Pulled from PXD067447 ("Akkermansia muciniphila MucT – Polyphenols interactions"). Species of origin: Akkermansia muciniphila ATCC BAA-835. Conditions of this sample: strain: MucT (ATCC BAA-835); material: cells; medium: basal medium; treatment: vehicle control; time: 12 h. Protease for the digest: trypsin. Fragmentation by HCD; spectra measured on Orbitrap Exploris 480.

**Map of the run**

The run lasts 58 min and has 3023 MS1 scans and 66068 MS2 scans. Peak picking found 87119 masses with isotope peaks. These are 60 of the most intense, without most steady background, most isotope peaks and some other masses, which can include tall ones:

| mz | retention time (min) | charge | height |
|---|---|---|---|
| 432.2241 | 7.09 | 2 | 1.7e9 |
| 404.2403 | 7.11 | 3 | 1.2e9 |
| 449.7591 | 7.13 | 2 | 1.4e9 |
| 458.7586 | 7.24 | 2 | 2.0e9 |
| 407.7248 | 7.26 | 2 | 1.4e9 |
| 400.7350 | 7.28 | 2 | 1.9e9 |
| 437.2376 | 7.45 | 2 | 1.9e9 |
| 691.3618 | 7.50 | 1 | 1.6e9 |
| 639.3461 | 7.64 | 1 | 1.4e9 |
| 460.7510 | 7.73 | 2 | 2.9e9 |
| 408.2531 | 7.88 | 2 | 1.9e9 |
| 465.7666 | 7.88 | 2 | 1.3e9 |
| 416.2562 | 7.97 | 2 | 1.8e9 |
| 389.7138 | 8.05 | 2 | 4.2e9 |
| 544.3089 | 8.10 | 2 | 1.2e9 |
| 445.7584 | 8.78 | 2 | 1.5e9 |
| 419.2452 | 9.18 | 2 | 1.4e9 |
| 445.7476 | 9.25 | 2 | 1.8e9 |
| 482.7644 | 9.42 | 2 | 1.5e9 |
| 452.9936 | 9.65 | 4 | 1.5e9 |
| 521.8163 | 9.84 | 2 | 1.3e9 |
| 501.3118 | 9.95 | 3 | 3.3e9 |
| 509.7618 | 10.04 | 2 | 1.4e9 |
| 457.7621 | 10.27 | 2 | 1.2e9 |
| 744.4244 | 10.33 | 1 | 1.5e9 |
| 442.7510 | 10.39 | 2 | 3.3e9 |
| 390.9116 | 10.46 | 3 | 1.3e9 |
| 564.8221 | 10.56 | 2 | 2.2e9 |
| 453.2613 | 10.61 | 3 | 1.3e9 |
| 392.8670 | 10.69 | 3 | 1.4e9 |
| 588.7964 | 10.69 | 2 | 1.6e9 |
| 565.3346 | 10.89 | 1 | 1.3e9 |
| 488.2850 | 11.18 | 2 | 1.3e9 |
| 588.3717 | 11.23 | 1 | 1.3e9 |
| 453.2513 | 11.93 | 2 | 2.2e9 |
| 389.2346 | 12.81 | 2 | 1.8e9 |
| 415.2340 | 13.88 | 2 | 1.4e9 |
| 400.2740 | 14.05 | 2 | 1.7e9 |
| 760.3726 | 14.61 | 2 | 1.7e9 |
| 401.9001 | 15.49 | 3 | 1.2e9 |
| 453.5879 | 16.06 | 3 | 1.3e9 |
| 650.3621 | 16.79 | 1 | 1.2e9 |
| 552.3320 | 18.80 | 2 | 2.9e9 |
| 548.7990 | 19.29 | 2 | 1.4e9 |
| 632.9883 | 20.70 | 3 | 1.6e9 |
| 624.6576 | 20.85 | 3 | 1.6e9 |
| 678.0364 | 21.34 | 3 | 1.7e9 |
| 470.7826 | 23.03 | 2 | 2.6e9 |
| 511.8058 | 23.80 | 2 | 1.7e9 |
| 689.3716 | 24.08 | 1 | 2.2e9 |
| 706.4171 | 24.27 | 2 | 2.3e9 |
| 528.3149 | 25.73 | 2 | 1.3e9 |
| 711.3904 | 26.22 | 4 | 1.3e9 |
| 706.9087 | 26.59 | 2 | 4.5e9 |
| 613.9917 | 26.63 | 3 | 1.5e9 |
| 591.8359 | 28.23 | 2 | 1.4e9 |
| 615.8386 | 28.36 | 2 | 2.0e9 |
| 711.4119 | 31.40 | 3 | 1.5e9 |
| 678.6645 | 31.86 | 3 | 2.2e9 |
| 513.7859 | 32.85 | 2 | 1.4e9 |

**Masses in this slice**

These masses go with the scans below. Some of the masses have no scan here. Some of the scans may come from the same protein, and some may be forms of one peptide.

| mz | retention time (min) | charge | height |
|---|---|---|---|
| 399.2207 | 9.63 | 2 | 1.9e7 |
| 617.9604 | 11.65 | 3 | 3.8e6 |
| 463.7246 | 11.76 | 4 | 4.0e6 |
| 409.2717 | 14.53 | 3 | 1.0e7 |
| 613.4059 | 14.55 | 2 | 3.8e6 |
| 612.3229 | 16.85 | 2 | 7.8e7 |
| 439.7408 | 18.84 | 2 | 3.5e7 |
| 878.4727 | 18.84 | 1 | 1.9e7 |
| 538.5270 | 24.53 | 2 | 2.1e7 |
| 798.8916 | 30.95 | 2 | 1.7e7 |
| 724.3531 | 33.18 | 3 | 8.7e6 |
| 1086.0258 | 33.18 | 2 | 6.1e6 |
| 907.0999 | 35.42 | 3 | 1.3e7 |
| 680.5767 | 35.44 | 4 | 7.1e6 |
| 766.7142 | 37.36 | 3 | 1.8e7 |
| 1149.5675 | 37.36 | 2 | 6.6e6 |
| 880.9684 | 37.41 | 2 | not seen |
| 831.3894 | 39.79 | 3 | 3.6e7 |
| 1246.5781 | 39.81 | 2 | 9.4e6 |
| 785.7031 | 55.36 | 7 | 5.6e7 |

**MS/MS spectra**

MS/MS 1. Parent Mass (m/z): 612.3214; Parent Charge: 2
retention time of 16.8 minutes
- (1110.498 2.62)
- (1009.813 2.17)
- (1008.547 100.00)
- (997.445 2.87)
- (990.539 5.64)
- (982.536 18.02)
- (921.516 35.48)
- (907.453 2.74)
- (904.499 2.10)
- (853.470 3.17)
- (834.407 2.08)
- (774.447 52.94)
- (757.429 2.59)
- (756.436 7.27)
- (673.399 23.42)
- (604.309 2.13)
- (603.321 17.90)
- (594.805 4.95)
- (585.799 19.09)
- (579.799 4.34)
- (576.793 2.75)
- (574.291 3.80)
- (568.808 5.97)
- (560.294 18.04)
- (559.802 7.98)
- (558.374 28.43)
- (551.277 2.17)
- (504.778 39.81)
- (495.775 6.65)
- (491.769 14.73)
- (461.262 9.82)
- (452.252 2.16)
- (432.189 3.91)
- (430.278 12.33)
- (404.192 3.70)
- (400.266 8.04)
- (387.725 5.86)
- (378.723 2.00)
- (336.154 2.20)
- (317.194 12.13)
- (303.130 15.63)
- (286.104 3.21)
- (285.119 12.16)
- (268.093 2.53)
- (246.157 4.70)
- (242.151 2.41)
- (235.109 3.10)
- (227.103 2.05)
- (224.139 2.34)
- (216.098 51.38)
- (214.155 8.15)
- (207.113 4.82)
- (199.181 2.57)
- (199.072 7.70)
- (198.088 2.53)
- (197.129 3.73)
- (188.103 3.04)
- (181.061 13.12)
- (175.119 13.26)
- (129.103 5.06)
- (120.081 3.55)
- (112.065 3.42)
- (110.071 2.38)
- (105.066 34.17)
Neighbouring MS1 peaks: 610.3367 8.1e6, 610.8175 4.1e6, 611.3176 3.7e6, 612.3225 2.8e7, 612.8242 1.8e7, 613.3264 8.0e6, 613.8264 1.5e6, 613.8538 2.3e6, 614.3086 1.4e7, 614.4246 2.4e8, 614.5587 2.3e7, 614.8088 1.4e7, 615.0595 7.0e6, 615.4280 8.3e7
Assignments:
y1 +R: 175.12
y2 +A: 246.16
y3 +A: 317.19
y4 +L: 430.28
y5 +K: 558.37
y6 +D: 673.40
y7 +T: 774.45
y7²⁺: 387.73
y8 +F: 921.52
y8²⁺: 461.26
y9 +S: 1008.55
y9²⁺: 504.78
y10²⁺ +Q: 568.81
b2 +SQ: 216.10
b3 +S: 303.13
b8: 907.45
y7-H2O: 756.44
y7-H2O²⁺: 378.72
y8-H2O²⁺: 452.25
y9-H2O: 990.54
y9-H2O²⁺: 495.78
y10-H2O²⁺: 559.80
y10-NH3²⁺: 560.29
b2-H2O: 198.09
b2-NH3: 199.07
b3-H2O: 285.12
b3-NH3: 286.10
b4-H2O: 432.19
a2: 188.10
prec-H2O²⁺: 603.32
SF-CO internal: 207.11
SF internal: 235.11
SFT internal: 336.15
imm F: 120.08
First choice: SQSFTDKLAAR - almost certain, 99%
Protein: Orotidine-5'-phosphate decarboxylase (Amuc_1223, B2URG3)

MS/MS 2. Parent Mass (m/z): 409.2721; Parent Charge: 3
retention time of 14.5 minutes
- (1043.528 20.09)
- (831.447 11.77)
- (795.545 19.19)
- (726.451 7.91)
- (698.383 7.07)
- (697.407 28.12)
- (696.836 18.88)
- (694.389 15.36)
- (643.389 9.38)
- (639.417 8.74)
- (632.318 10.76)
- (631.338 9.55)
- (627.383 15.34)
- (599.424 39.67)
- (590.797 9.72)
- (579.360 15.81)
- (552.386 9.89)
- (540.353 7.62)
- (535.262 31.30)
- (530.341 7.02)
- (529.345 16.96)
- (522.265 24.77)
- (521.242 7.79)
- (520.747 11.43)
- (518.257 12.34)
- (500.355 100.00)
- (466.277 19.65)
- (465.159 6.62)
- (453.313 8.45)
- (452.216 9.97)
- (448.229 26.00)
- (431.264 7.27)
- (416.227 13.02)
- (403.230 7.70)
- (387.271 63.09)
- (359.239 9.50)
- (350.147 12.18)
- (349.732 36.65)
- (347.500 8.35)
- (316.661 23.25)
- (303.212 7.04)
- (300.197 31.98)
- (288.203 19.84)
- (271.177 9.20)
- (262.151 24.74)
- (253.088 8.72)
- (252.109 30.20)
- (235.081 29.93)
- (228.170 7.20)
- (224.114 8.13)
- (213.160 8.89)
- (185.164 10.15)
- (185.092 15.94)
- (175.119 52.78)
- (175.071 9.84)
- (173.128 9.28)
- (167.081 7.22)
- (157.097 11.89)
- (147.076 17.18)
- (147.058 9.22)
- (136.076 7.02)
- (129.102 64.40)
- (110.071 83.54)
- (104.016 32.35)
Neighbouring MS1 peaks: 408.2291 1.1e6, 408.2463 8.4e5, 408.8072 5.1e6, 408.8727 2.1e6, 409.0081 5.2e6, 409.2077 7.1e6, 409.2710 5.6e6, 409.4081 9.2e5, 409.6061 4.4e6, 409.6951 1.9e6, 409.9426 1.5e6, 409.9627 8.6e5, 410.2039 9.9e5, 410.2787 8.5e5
Assignments:
y1 +R: 175.12
y2 +I: 288.20
y3 +V: 387.27
y4 +L: 500.36
y5 +V: 599.42
y7 +PV: 795.55
b2 +SS: 175.07
b4 +KK: 431.26
b6 +PV: 627.38
b7 +V: 726.45
y2-NH3: 271.18
a2: 147.08
First choice: SSKKPVVLVIR - almost certain, 99%
Protein: 2,3-bisphosphoglycerate-independent phosphoglycerate mutase (gpmI, B2UMU5)
Another precursor seems to contribute: VNHPSLPDHPDHDLYKR/5 at m/z 408.81, with y2 303.21, b4 448.23, y3 466.28, b5 535.26, y4 579.36, y5 694.39, y6 831.45, y8 1043.53

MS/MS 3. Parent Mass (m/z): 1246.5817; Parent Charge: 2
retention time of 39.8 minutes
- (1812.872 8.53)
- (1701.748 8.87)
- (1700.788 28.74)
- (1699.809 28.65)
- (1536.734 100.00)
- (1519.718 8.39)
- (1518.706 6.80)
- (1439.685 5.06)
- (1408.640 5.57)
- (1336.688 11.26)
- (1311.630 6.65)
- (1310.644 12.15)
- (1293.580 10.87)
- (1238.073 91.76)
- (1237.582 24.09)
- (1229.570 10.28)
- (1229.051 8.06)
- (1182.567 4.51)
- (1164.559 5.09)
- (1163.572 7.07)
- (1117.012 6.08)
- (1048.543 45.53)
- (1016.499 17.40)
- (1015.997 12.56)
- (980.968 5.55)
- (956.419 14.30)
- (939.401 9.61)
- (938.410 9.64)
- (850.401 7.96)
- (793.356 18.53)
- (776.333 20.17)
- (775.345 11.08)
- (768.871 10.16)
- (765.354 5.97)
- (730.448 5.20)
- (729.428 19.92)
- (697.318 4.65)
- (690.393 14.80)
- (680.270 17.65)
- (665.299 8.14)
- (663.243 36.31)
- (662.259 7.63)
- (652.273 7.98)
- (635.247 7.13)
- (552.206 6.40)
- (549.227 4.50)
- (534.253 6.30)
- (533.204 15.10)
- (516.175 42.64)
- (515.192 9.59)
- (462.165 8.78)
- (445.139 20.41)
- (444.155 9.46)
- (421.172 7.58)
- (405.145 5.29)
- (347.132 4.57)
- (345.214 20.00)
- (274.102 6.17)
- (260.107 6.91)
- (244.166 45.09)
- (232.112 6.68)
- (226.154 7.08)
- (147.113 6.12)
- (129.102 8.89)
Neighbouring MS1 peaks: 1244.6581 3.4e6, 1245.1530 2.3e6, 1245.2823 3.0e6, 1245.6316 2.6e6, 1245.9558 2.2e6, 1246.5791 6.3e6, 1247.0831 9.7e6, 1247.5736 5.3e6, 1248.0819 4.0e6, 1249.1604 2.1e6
Assignments:
y1 +K: 147.11
y2 +P: 244.17
y3 +T: 345.21
y6 +REV: 729.43
y9 +GFD: 1048.54
y10 +D: 1163.57
y11 +F: 1310.64
y12 +E: 1439.69
y13 +P: 1536.73
y13²⁺: 768.87
y14 +Y: 1699.81
y14²⁺: 850.40
y15 +L: 1812.87
y17²⁺ +AF: 1016.00
b2 +QM: 260.11
b4 +SD: 462.17
b5 +A: 533.20
b6 +F: 680.27
b7 +L: 793.36
b8 +Y: 956.42
y1-H2O: 129.10
y2-H2O: 226.15
y13-NH3: 1519.72
b4-H2O: 444.16
b4-NH3: 445.14
b5-H2O: 515.19
b5-NH3: 516.18
b6-H2O: 662.26
b6-NH3: 663.24
b7-H2O: 775.35
b7-NH3: 776.33
b8-H2O: 938.41
b8-NH3: 939.40
a2: 232.11
a6: 652.27
prec-H2O²⁺: 1237.58
prec-NH3²⁺: 1238.07
SDA internal: 274.10
MSDA internal: 405.15
SDAF internal: 421.17
y17²⁺ isotope: 1016.50
First choice: QMSDAFLYPEFDGFDREVTPK - almost certain, 99%
Protein: 2,3-bisphosphoglycerate-independent phosphoglycerate mutase (gpmI, B2UMU5)

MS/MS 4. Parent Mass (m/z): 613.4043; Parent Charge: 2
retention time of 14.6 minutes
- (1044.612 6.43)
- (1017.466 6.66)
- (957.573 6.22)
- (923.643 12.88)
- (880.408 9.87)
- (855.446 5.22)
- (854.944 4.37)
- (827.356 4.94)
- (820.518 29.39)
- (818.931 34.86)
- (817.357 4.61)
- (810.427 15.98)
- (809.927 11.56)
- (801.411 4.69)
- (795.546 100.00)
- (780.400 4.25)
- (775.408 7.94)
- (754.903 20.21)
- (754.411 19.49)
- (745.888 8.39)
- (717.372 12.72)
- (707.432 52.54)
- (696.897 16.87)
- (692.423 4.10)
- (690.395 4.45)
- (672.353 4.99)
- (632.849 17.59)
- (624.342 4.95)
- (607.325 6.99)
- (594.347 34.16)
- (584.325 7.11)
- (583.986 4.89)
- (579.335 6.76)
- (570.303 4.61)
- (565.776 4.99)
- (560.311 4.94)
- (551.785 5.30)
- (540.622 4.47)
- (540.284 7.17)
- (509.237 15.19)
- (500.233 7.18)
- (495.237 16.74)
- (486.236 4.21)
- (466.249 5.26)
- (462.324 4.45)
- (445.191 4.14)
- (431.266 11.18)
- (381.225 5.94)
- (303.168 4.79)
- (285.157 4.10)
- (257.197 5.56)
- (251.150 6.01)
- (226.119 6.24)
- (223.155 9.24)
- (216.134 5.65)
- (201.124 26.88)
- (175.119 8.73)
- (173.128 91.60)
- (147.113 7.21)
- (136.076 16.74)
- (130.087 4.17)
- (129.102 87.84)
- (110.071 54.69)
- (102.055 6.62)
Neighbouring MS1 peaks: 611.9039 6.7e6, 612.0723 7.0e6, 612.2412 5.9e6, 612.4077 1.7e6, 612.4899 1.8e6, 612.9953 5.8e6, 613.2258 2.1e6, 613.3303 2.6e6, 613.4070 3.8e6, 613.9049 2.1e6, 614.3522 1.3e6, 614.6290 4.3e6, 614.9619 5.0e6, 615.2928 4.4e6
The same neutral mass as scan 2, in a different charge state and at about the same time. Recurring here: that scan's b4, y1 and y7.
Assignments:
y1 +R: 175.12
y7: 795.55
y8 +K: 923.64
y8²⁺: 462.32
b3 +SSK: 303.17
b4 +K: 431.27
b3-H2O: 285.16
First choice: SSKKPVVLVIR - highly likely, 90%
Protein: 2,3-bisphosphoglycerate-independent phosphoglycerate mutase (gpmI, B2UMU5)
Another precursor seems to contribute: SLEDKGYSHLIGRPHK/3 at m/z 613.00, with y1 147.11, b2 201.12, y3 381.23, b4 445.19, y5 594.35, y6 707.43, y7 820.52, b8 880.41, y8 957.57, b9 1017.47, y9 1044.61

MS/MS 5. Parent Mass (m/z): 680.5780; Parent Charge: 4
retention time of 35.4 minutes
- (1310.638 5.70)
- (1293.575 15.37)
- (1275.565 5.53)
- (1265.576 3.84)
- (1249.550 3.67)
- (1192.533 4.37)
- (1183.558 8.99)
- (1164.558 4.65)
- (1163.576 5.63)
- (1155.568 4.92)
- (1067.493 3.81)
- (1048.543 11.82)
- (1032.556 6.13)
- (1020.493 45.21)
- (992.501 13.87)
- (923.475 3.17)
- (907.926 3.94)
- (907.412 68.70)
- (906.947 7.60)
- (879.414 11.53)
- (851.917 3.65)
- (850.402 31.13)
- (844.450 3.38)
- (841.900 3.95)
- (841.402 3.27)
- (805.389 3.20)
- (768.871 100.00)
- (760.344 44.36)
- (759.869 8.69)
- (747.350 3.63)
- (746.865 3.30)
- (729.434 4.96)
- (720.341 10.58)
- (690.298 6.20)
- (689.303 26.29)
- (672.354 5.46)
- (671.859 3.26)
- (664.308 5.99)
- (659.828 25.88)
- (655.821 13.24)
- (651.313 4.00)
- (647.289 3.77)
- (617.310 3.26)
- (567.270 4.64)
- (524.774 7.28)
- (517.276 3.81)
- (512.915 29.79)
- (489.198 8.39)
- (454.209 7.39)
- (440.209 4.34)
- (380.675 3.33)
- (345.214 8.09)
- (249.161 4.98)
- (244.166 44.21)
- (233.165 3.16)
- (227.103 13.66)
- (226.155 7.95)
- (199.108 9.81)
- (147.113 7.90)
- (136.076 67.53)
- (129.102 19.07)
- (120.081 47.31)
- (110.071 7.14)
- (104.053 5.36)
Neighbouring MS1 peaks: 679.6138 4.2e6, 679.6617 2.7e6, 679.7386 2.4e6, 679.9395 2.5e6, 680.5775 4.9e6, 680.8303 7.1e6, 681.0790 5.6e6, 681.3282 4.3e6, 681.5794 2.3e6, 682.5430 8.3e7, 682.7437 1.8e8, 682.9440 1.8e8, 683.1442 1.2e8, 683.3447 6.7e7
Against scan 3, the neutral mass is about 227.13 Da heavier. Recurring here: scan 3's y2, y3, y6, y9, y10, y11, y13²⁺ and y14²⁺. Moved by the same mass: scan 3's b4 to 689.30 (b6 here), b5 to 760.34 (b7 here), b6 to 907.41 (b8 here), b7 to 1020.49 (b9 here), b8 to 1183.56 (b10 here).
Assignments:
y1 +K: 147.11
y2 +P: 244.17
y3 +T: 345.21
y6 +REV: 729.43
y7 +D: 844.45
y9 +GF: 1048.54
y9²⁺: 524.77
y10 +D: 1163.58
y11 +F: 1310.64
y11²⁺: 655.82
y12²⁺ +E: 720.34
y13²⁺ +P: 768.87
y13³⁺: 512.92
y14²⁺ +Y: 850.40
y14³⁺: 567.27
y15²⁺ +L: 906.95
b6: 689.30
b7 +A: 760.34
b7²⁺: 380.68
b8 +F: 907.41
b8²⁺: 454.21
b9 +L: 1020.49
b10 +Y: 1183.56
y1-H2O: 129.10
y2-H2O: 226.16
y13-H2O²⁺: 759.87
y14-H2O²⁺: 841.40
a8: 879.41
a9: 992.50
a10: 1155.57
TP internal: 199.11
PE internal: 227.10
PEFD internal: 489.20
imm M: 104.05
imm F: 120.08
imm Y: 136.08
y14-H2O²⁺ isotope: 841.90
First choice: ARQMSDAFLYPEFDGFDREVTPK - almost certain, 99%
Protein: 2,3-bisphosphoglycerate-independent phosphoglycerate mutase (gpmI, B2UMU5)

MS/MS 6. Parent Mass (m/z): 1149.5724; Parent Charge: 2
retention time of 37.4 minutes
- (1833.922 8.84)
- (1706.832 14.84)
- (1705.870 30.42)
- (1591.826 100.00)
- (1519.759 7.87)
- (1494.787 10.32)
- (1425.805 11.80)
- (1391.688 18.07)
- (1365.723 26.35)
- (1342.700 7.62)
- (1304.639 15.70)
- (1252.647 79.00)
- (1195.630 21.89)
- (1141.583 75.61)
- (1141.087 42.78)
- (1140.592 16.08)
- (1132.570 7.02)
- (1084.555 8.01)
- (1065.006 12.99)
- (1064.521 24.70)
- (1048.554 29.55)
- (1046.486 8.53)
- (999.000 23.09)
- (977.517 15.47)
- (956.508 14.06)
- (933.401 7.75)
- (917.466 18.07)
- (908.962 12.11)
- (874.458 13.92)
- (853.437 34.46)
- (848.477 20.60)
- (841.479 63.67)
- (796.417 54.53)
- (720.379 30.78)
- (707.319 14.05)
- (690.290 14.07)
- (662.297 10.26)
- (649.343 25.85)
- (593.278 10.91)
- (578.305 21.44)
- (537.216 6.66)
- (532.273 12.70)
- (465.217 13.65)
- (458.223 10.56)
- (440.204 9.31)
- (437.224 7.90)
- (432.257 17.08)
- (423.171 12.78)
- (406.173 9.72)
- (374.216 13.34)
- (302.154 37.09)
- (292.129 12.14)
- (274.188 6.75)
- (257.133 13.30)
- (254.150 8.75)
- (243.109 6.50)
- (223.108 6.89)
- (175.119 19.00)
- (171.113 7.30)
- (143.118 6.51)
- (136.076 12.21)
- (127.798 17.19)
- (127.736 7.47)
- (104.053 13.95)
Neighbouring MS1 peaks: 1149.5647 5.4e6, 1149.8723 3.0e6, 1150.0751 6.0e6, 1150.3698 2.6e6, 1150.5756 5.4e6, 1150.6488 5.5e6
Assignments:
y1 +R: 175.12
y3 +AQ: 374.22
y5 +GF: 578.31
y6 +A: 649.34
y7 +A: 720.38
y8 +K: 848.48
y9 +E: 977.52
y10 +A: 1048.55
y11 +F: 1195.63
y12 +G: 1252.65
y13 +L: 1365.72
y15 +PE: 1591.83
y15²⁺: 796.42
y16 +N: 1705.87
y16²⁺: 853.44
y17 +Q: 1833.92
y17²⁺: 917.47
y18²⁺ +Y: 999.00
y19²⁺ +M: 1064.52
b2 +GI: 171.11
b3 +M: 302.15
b4 +Y: 465.22
b5 +Q: 593.28
b6 +N: 707.32
y17-NH3²⁺: 908.96
b6-NH3: 690.29
a2: 143.12
a4: 437.22
QN internal: 243.11
YQ internal: 292.13
YQN internal: 406.17
MYQ internal: 423.17
MYQN internal: 537.22
imm M: 104.05
imm Y: 136.08
First choice: GIMYQNPELGFAEKAAGFAQR - almost certain, 99%
Protein: Orotidine-5'-phosphate decarboxylase (Amuc_1223, B2URG3)

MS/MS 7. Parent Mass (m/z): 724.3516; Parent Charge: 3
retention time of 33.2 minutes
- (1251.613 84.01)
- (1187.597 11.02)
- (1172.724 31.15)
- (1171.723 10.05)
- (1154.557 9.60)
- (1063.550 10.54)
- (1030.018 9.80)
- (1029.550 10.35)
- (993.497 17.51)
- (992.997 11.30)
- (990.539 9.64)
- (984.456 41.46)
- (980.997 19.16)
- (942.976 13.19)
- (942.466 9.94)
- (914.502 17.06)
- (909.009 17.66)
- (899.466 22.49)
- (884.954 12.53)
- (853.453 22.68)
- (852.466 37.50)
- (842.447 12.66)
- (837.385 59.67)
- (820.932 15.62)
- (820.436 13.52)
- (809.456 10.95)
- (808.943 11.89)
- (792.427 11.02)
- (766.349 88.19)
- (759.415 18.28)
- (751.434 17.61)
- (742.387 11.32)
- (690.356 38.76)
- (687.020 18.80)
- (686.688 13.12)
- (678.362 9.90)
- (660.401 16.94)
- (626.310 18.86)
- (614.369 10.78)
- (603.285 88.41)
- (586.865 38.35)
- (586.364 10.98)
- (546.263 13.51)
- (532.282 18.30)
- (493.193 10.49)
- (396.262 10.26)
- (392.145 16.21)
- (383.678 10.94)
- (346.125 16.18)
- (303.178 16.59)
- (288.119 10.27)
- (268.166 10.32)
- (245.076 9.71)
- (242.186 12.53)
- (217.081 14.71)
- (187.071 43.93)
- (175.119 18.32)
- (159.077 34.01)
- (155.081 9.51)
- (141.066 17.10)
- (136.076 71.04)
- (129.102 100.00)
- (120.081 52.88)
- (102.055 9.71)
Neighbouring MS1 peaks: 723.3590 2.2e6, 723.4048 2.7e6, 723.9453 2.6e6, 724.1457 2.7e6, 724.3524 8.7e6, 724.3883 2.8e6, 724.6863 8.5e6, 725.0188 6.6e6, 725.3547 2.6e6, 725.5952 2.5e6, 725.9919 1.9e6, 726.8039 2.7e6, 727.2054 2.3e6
Assignments:
y1 +R: 175.12
y2 +Q: 303.18
y4 +NE: 546.26
y5 +G: 603.29
y6 +Y: 766.35
y6²⁺: 383.68
y7 +A: 837.39
y8 +F: 984.46
y10 +GI: 1154.56
y11 +P: 1251.61
y11²⁺: 626.31
y12²⁺ +K: 690.36
y14²⁺ +FL: 820.44
y15²⁺ +E: 884.95
y16²⁺ +D: 942.47
y17²⁺ +T: 993.00
b2 +GE: 187.07
b3 +T: 288.12
b11: 1187.60
a2: 159.08
PG internal: 155.08
TD internal: 217.08
LK internal: 242.19
DE internal: 245.08
PGI internal: 268.17
ETD internal: 346.13
DEF internal: 392.15
LKPG internal: 396.26
TDEF internal: 493.19
imm E: 102.06
imm F: 120.08
imm Y: 136.08
y14²⁺ isotope: 820.93
y17²⁺ isotope: 993.50
First choice: GETDEFLKPGIFAYGNEQR - almost certain, 99%
Protein: 2,3-bisphosphoglycerate-independent phosphoglycerate mutase (gpmI, B2UMU5)

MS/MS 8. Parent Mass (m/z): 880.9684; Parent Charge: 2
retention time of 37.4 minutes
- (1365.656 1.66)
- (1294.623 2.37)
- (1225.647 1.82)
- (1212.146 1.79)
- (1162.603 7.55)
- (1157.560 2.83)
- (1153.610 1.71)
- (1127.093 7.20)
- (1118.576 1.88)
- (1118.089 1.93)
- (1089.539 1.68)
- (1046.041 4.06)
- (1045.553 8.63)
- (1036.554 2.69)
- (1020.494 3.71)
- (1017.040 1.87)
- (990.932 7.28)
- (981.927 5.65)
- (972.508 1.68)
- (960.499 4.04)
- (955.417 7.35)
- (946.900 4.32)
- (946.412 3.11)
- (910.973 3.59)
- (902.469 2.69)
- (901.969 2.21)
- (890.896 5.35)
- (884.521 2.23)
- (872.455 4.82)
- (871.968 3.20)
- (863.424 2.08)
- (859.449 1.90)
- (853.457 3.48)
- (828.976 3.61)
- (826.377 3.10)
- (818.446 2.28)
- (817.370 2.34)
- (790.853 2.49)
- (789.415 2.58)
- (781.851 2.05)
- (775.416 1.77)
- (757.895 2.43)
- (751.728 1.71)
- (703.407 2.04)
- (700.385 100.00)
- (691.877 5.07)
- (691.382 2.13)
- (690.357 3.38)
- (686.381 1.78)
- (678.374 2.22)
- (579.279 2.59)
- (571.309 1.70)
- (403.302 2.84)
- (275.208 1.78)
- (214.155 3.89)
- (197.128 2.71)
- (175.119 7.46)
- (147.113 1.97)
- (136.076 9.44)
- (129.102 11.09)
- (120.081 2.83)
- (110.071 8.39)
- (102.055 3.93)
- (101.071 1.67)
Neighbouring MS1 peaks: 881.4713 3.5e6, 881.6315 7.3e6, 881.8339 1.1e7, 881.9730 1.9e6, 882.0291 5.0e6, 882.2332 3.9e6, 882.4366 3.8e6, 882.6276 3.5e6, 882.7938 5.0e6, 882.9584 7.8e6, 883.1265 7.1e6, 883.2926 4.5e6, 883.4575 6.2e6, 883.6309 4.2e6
Assignments: no assignments
First choice: unassigned

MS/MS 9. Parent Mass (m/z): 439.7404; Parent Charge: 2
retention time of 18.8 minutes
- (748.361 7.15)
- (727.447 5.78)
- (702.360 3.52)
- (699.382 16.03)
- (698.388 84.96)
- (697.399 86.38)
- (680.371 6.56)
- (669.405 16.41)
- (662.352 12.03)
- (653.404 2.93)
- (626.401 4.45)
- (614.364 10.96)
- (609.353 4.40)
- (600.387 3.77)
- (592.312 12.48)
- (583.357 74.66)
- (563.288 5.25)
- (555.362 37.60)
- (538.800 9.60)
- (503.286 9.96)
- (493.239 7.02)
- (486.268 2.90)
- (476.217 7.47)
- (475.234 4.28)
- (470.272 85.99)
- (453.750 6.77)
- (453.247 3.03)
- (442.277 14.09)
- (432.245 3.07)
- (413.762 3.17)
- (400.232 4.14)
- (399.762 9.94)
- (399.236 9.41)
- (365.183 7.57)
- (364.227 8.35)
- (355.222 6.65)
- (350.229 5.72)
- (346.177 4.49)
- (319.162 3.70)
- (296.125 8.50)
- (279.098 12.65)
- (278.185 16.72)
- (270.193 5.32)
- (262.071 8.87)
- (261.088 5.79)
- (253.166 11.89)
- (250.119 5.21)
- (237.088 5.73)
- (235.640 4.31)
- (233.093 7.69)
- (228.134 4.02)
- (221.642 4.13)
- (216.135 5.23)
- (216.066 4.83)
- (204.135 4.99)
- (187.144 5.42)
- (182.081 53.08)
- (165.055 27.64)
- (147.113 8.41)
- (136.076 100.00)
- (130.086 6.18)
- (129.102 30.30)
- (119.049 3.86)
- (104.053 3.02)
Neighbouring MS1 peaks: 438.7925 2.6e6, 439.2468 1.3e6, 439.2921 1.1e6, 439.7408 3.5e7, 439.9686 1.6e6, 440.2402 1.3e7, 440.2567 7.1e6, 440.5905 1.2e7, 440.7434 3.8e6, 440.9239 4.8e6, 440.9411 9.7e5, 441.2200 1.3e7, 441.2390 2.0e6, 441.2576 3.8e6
Assignments:
y1 +Y: 182.08
y2 +N: 296.13
b2 +IR: 270.19
b3 +E: 399.24
b4 +A: 470.27
b4²⁺: 235.64
b5 +L: 583.36
b6 +N: 697.40
y2-NH3: 279.10
y6-NH3: 748.36
b2-NH3: 253.17
b4-NH3: 453.25
b6-NH3: 680.37
a4: 442.28
a5: 555.36
a6: 669.41
LN internal: 228.13
imm Y: 136.08
First choice: IREALNY - almost certain, 99%
Protein: Orotidine-5'-phosphate decarboxylase (Amuc_1223, B2URG3)
Another precursor seems to contribute: TLRDKLVQSMK/3 at m/z 440.26, with y1 147.11, y3 365.18, b4 486.27, y5 592.31, b5 614.36, b6 727.45

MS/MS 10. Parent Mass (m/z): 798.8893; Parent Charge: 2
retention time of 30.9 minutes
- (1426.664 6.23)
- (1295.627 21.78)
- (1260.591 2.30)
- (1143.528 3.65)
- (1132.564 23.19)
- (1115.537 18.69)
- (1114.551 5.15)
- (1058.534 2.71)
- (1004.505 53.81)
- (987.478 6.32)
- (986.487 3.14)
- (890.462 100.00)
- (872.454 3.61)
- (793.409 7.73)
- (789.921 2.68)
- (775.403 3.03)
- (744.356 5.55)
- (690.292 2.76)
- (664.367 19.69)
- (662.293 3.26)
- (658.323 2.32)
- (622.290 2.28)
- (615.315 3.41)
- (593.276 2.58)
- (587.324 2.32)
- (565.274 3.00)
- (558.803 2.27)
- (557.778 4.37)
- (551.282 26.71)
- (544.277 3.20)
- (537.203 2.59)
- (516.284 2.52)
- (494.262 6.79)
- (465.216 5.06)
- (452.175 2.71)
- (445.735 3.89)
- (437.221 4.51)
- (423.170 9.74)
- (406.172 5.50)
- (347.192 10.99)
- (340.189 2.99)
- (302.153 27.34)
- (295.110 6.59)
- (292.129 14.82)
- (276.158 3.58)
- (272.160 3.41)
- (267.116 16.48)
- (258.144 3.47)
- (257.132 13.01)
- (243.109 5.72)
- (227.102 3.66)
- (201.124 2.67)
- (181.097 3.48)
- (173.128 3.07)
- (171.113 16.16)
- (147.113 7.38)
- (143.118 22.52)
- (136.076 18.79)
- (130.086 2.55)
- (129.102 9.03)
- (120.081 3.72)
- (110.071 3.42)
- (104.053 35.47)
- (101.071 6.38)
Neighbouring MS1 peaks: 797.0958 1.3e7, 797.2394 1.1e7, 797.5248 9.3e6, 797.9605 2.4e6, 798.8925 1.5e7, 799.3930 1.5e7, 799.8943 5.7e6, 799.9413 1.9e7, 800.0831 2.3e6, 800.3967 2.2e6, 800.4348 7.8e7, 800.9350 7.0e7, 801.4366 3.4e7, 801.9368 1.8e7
Against scan 6, this peptide measures about 701.37 Da lighter. Shared peaks include scan 6's b2, b3, b4 and b5. Moved by the same mass: that scan's y8 to 147.11 (y1 here), y9 to 276.16 (y2 here), y10 to 347.19 (y3 here), y11 to 494.26 (y4 here), y12 to 551.28 (y5 here).
Assignments:
y1 +K: 147.11
y2 +E: 276.16
y3 +A: 347.19
y4 +F: 494.26
y5 +G: 551.28
y6 +L: 664.37
y7 +E: 793.41
y8 +P: 890.46
y8²⁺: 445.74
y9 +N: 1004.51
y10 +Q: 1132.56
y11 +Y: 1295.63
y12 +M: 1426.66
b2 +GI: 171.11
b3 +M: 302.15
b4 +Y: 465.22
b5 +Q: 593.28
y1-H2O: 129.10
y1-NH3: 130.09
y2-H2O: 258.14
y7-H2O: 775.40
y8-H2O: 872.45
y8-NH3²⁺: 437.22
y9-H2O: 986.49
y9-NH3: 987.48
y10-H2O: 1114.55
y10-NH3: 1115.54
y10-H2O²⁺: 557.78
b6-NH3: 690.29
a2: 143.12
PE internal: 227.10
QN internal: 243.11
MY-CO internal: 267.12
YQ internal: 292.13
MY internal: 295.11
PEL internal: 340.19
YQN internal: 406.17
MYQ internal: 423.17
PELGF internal: 544.28
PELGFA internal: 615.32
imm Q: 101.07
imm M: 104.05
imm F: 120.08
imm Y: 136.08
First choice: GIMYQNPELGFAEK - almost certain, 99%
Protein: Orotidine-5'-phosphate decarboxylase (Amuc_1223, B2URG3)

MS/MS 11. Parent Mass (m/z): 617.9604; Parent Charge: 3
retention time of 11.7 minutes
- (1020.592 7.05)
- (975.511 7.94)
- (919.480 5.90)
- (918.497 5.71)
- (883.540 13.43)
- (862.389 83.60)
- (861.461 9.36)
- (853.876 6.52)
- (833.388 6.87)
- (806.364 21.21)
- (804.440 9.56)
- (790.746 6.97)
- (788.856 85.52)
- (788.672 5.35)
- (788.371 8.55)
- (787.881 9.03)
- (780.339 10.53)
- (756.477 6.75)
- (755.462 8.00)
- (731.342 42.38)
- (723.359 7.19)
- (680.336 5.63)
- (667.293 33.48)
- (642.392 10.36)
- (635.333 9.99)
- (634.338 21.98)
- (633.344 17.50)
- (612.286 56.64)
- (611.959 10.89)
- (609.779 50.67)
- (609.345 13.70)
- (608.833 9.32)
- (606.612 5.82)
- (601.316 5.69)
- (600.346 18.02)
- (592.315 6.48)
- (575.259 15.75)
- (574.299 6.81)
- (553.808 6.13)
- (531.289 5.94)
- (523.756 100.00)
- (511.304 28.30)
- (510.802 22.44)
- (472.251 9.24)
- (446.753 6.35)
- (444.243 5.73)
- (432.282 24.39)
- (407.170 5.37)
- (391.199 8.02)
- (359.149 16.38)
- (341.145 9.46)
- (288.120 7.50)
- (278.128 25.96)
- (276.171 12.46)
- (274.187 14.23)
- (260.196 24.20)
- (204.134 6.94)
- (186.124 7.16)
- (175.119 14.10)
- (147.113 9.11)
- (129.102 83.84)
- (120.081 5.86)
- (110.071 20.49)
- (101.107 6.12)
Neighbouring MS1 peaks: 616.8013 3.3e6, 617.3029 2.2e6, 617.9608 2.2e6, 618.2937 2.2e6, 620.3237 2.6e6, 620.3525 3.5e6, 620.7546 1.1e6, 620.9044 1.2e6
Assignments:
y1 +R: 175.12
y2 +C: 278.13
y3 +E: 407.17
y7: 833.39
y9²⁺ +GR: 523.76
y11²⁺ +GD: 609.78
y12²⁺ +D: 667.29
y13²⁺ +K: 731.34
y14²⁺ +D: 788.86
y15²⁺ +F: 862.39
y15³⁺: 575.26
b2 +KF: 276.17
b3 +D: 391.20
b7: 806.36
b13²⁺: 723.36
b14²⁺ +E: 787.88
y14-NH3²⁺: 780.34
y15-NH3²⁺: 853.88
a1: 101.11
prec-H2O³⁺: 611.96
prec-NH3³⁺: 612.29
imm F: 120.08
First choice: KFDKDGDGRLSPEECR - almost certain, 99%
Protein: Putative signal transduction protein with EFhand domain (Amuc_0274, B2UMR0)

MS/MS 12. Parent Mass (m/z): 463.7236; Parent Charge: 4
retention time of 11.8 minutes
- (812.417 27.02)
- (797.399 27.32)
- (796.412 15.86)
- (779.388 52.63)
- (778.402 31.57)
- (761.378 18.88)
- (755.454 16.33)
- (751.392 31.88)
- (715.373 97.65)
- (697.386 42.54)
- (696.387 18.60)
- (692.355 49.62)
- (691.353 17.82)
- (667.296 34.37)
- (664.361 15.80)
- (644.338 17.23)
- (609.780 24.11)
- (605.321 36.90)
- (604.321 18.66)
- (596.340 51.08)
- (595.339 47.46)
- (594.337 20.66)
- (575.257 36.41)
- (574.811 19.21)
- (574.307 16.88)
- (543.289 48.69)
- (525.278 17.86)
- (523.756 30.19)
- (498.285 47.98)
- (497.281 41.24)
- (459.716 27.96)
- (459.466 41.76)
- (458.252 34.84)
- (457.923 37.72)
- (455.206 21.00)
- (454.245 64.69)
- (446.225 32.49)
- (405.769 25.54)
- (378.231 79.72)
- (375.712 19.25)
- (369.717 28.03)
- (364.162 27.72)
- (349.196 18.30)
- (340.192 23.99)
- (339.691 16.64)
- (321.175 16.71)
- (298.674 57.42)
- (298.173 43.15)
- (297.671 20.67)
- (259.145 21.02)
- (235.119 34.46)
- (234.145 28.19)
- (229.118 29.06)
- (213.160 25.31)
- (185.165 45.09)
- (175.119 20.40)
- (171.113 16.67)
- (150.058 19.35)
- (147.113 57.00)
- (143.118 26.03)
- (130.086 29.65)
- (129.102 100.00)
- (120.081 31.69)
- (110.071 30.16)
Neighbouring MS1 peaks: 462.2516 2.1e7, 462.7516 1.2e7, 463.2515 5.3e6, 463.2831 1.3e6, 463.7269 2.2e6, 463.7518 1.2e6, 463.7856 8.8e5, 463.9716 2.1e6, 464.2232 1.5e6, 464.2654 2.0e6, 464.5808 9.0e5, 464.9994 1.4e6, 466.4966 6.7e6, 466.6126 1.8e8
The same neutral mass as scan 11, at another charge and at about the same time. The peaks in common include scan 11's y1, y9²⁺, y11²⁺, y12²⁺ and y15³⁺.
Assignments:
y1 +R: 175.12
y9²⁺: 523.76
y11²⁺ +GD: 609.78
y12²⁺ +D: 667.30
y15³⁺ +FDK: 575.26
b2-NH3: 259.15
prec-NH3⁴⁺: 459.47
imm F: 120.08
prec-NH3⁴⁺ isotope: 459.72
First choice: KFDKDGDGRLSPEECR - highly likely, 90%
Protein: Putative signal transduction protein with EFhand domain (Amuc_0274, B2UMR0)

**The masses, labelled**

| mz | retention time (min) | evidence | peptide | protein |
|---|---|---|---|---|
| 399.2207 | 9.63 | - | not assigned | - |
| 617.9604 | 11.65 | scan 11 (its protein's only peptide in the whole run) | KFDKDGDGRLSPEECR | Putative signal transduction protein with EFhand domain (B2UMR0) (rests on one peptide) |
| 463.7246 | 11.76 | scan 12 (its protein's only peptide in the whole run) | KFDKDGDGRLSPEECR | Putative signal transduction protein with EFhand domain (B2UMR0) (rests on one peptide) |
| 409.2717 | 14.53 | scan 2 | SSKKPVVLVIR | gpmI |
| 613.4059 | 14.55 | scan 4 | SSKKPVVLVIR | gpmI |
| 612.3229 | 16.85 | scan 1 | SQSFTDKLAAR | Orotidine-5'-phosphate decarboxylase (B2URG3) |
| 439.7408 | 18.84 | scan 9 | IREALNY | Orotidine-5'-phosphate decarboxylase (B2URG3) |
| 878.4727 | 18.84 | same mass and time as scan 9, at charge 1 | IREALNY | Orotidine-5'-phosphate decarboxylase (B2URG3) |
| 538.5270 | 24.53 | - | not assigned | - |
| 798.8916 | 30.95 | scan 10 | GIMYQNPELGFAEK | Orotidine-5'-phosphate decarboxylase (B2URG3) |
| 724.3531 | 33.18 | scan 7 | GETDEFLKPGIFAYGNEQR | gpmI |
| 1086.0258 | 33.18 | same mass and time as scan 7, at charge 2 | GETDEFLKPGIFAYGNEQR | gpmI |
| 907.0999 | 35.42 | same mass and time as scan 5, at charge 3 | ARQMSDAFLYPEFDGFDREVTPK | gpmI |
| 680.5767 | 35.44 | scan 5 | ARQMSDAFLYPEFDGFDREVTPK | gpmI |
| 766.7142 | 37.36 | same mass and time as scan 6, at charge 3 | GIMYQNPELGFAEKAAGFAQR | Orotidine-5'-phosphate decarboxylase (B2URG3) |
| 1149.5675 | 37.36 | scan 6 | GIMYQNPELGFAEKAAGFAQR | Orotidine-5'-phosphate decarboxylase (B2URG3) |
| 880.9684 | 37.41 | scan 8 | not assigned | - |
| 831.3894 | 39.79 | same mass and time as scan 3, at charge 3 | QMSDAFLYPEFDGFDREVTPK | gpmI |
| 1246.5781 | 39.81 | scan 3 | QMSDAFLYPEFDGFDREVTPK | gpmI |
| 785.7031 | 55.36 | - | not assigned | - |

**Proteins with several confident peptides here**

- Scans 1, 6, 9 and 10: 4 peptides of Orotidine-5'-phosphate decarboxylase (Amuc_1223, B2URG3). These scans cover residues 5-15 and 237-264 of its 264 residues.
- Scans 2, 3, 4, 5 and 7: 4 peptides of 2,3-bisphosphoglycerate-independent phosphoglycerate mutase (gpmI, B2UMU5). These scans cover residues 2-12, 232-250 and 267-289 of its 514 residues.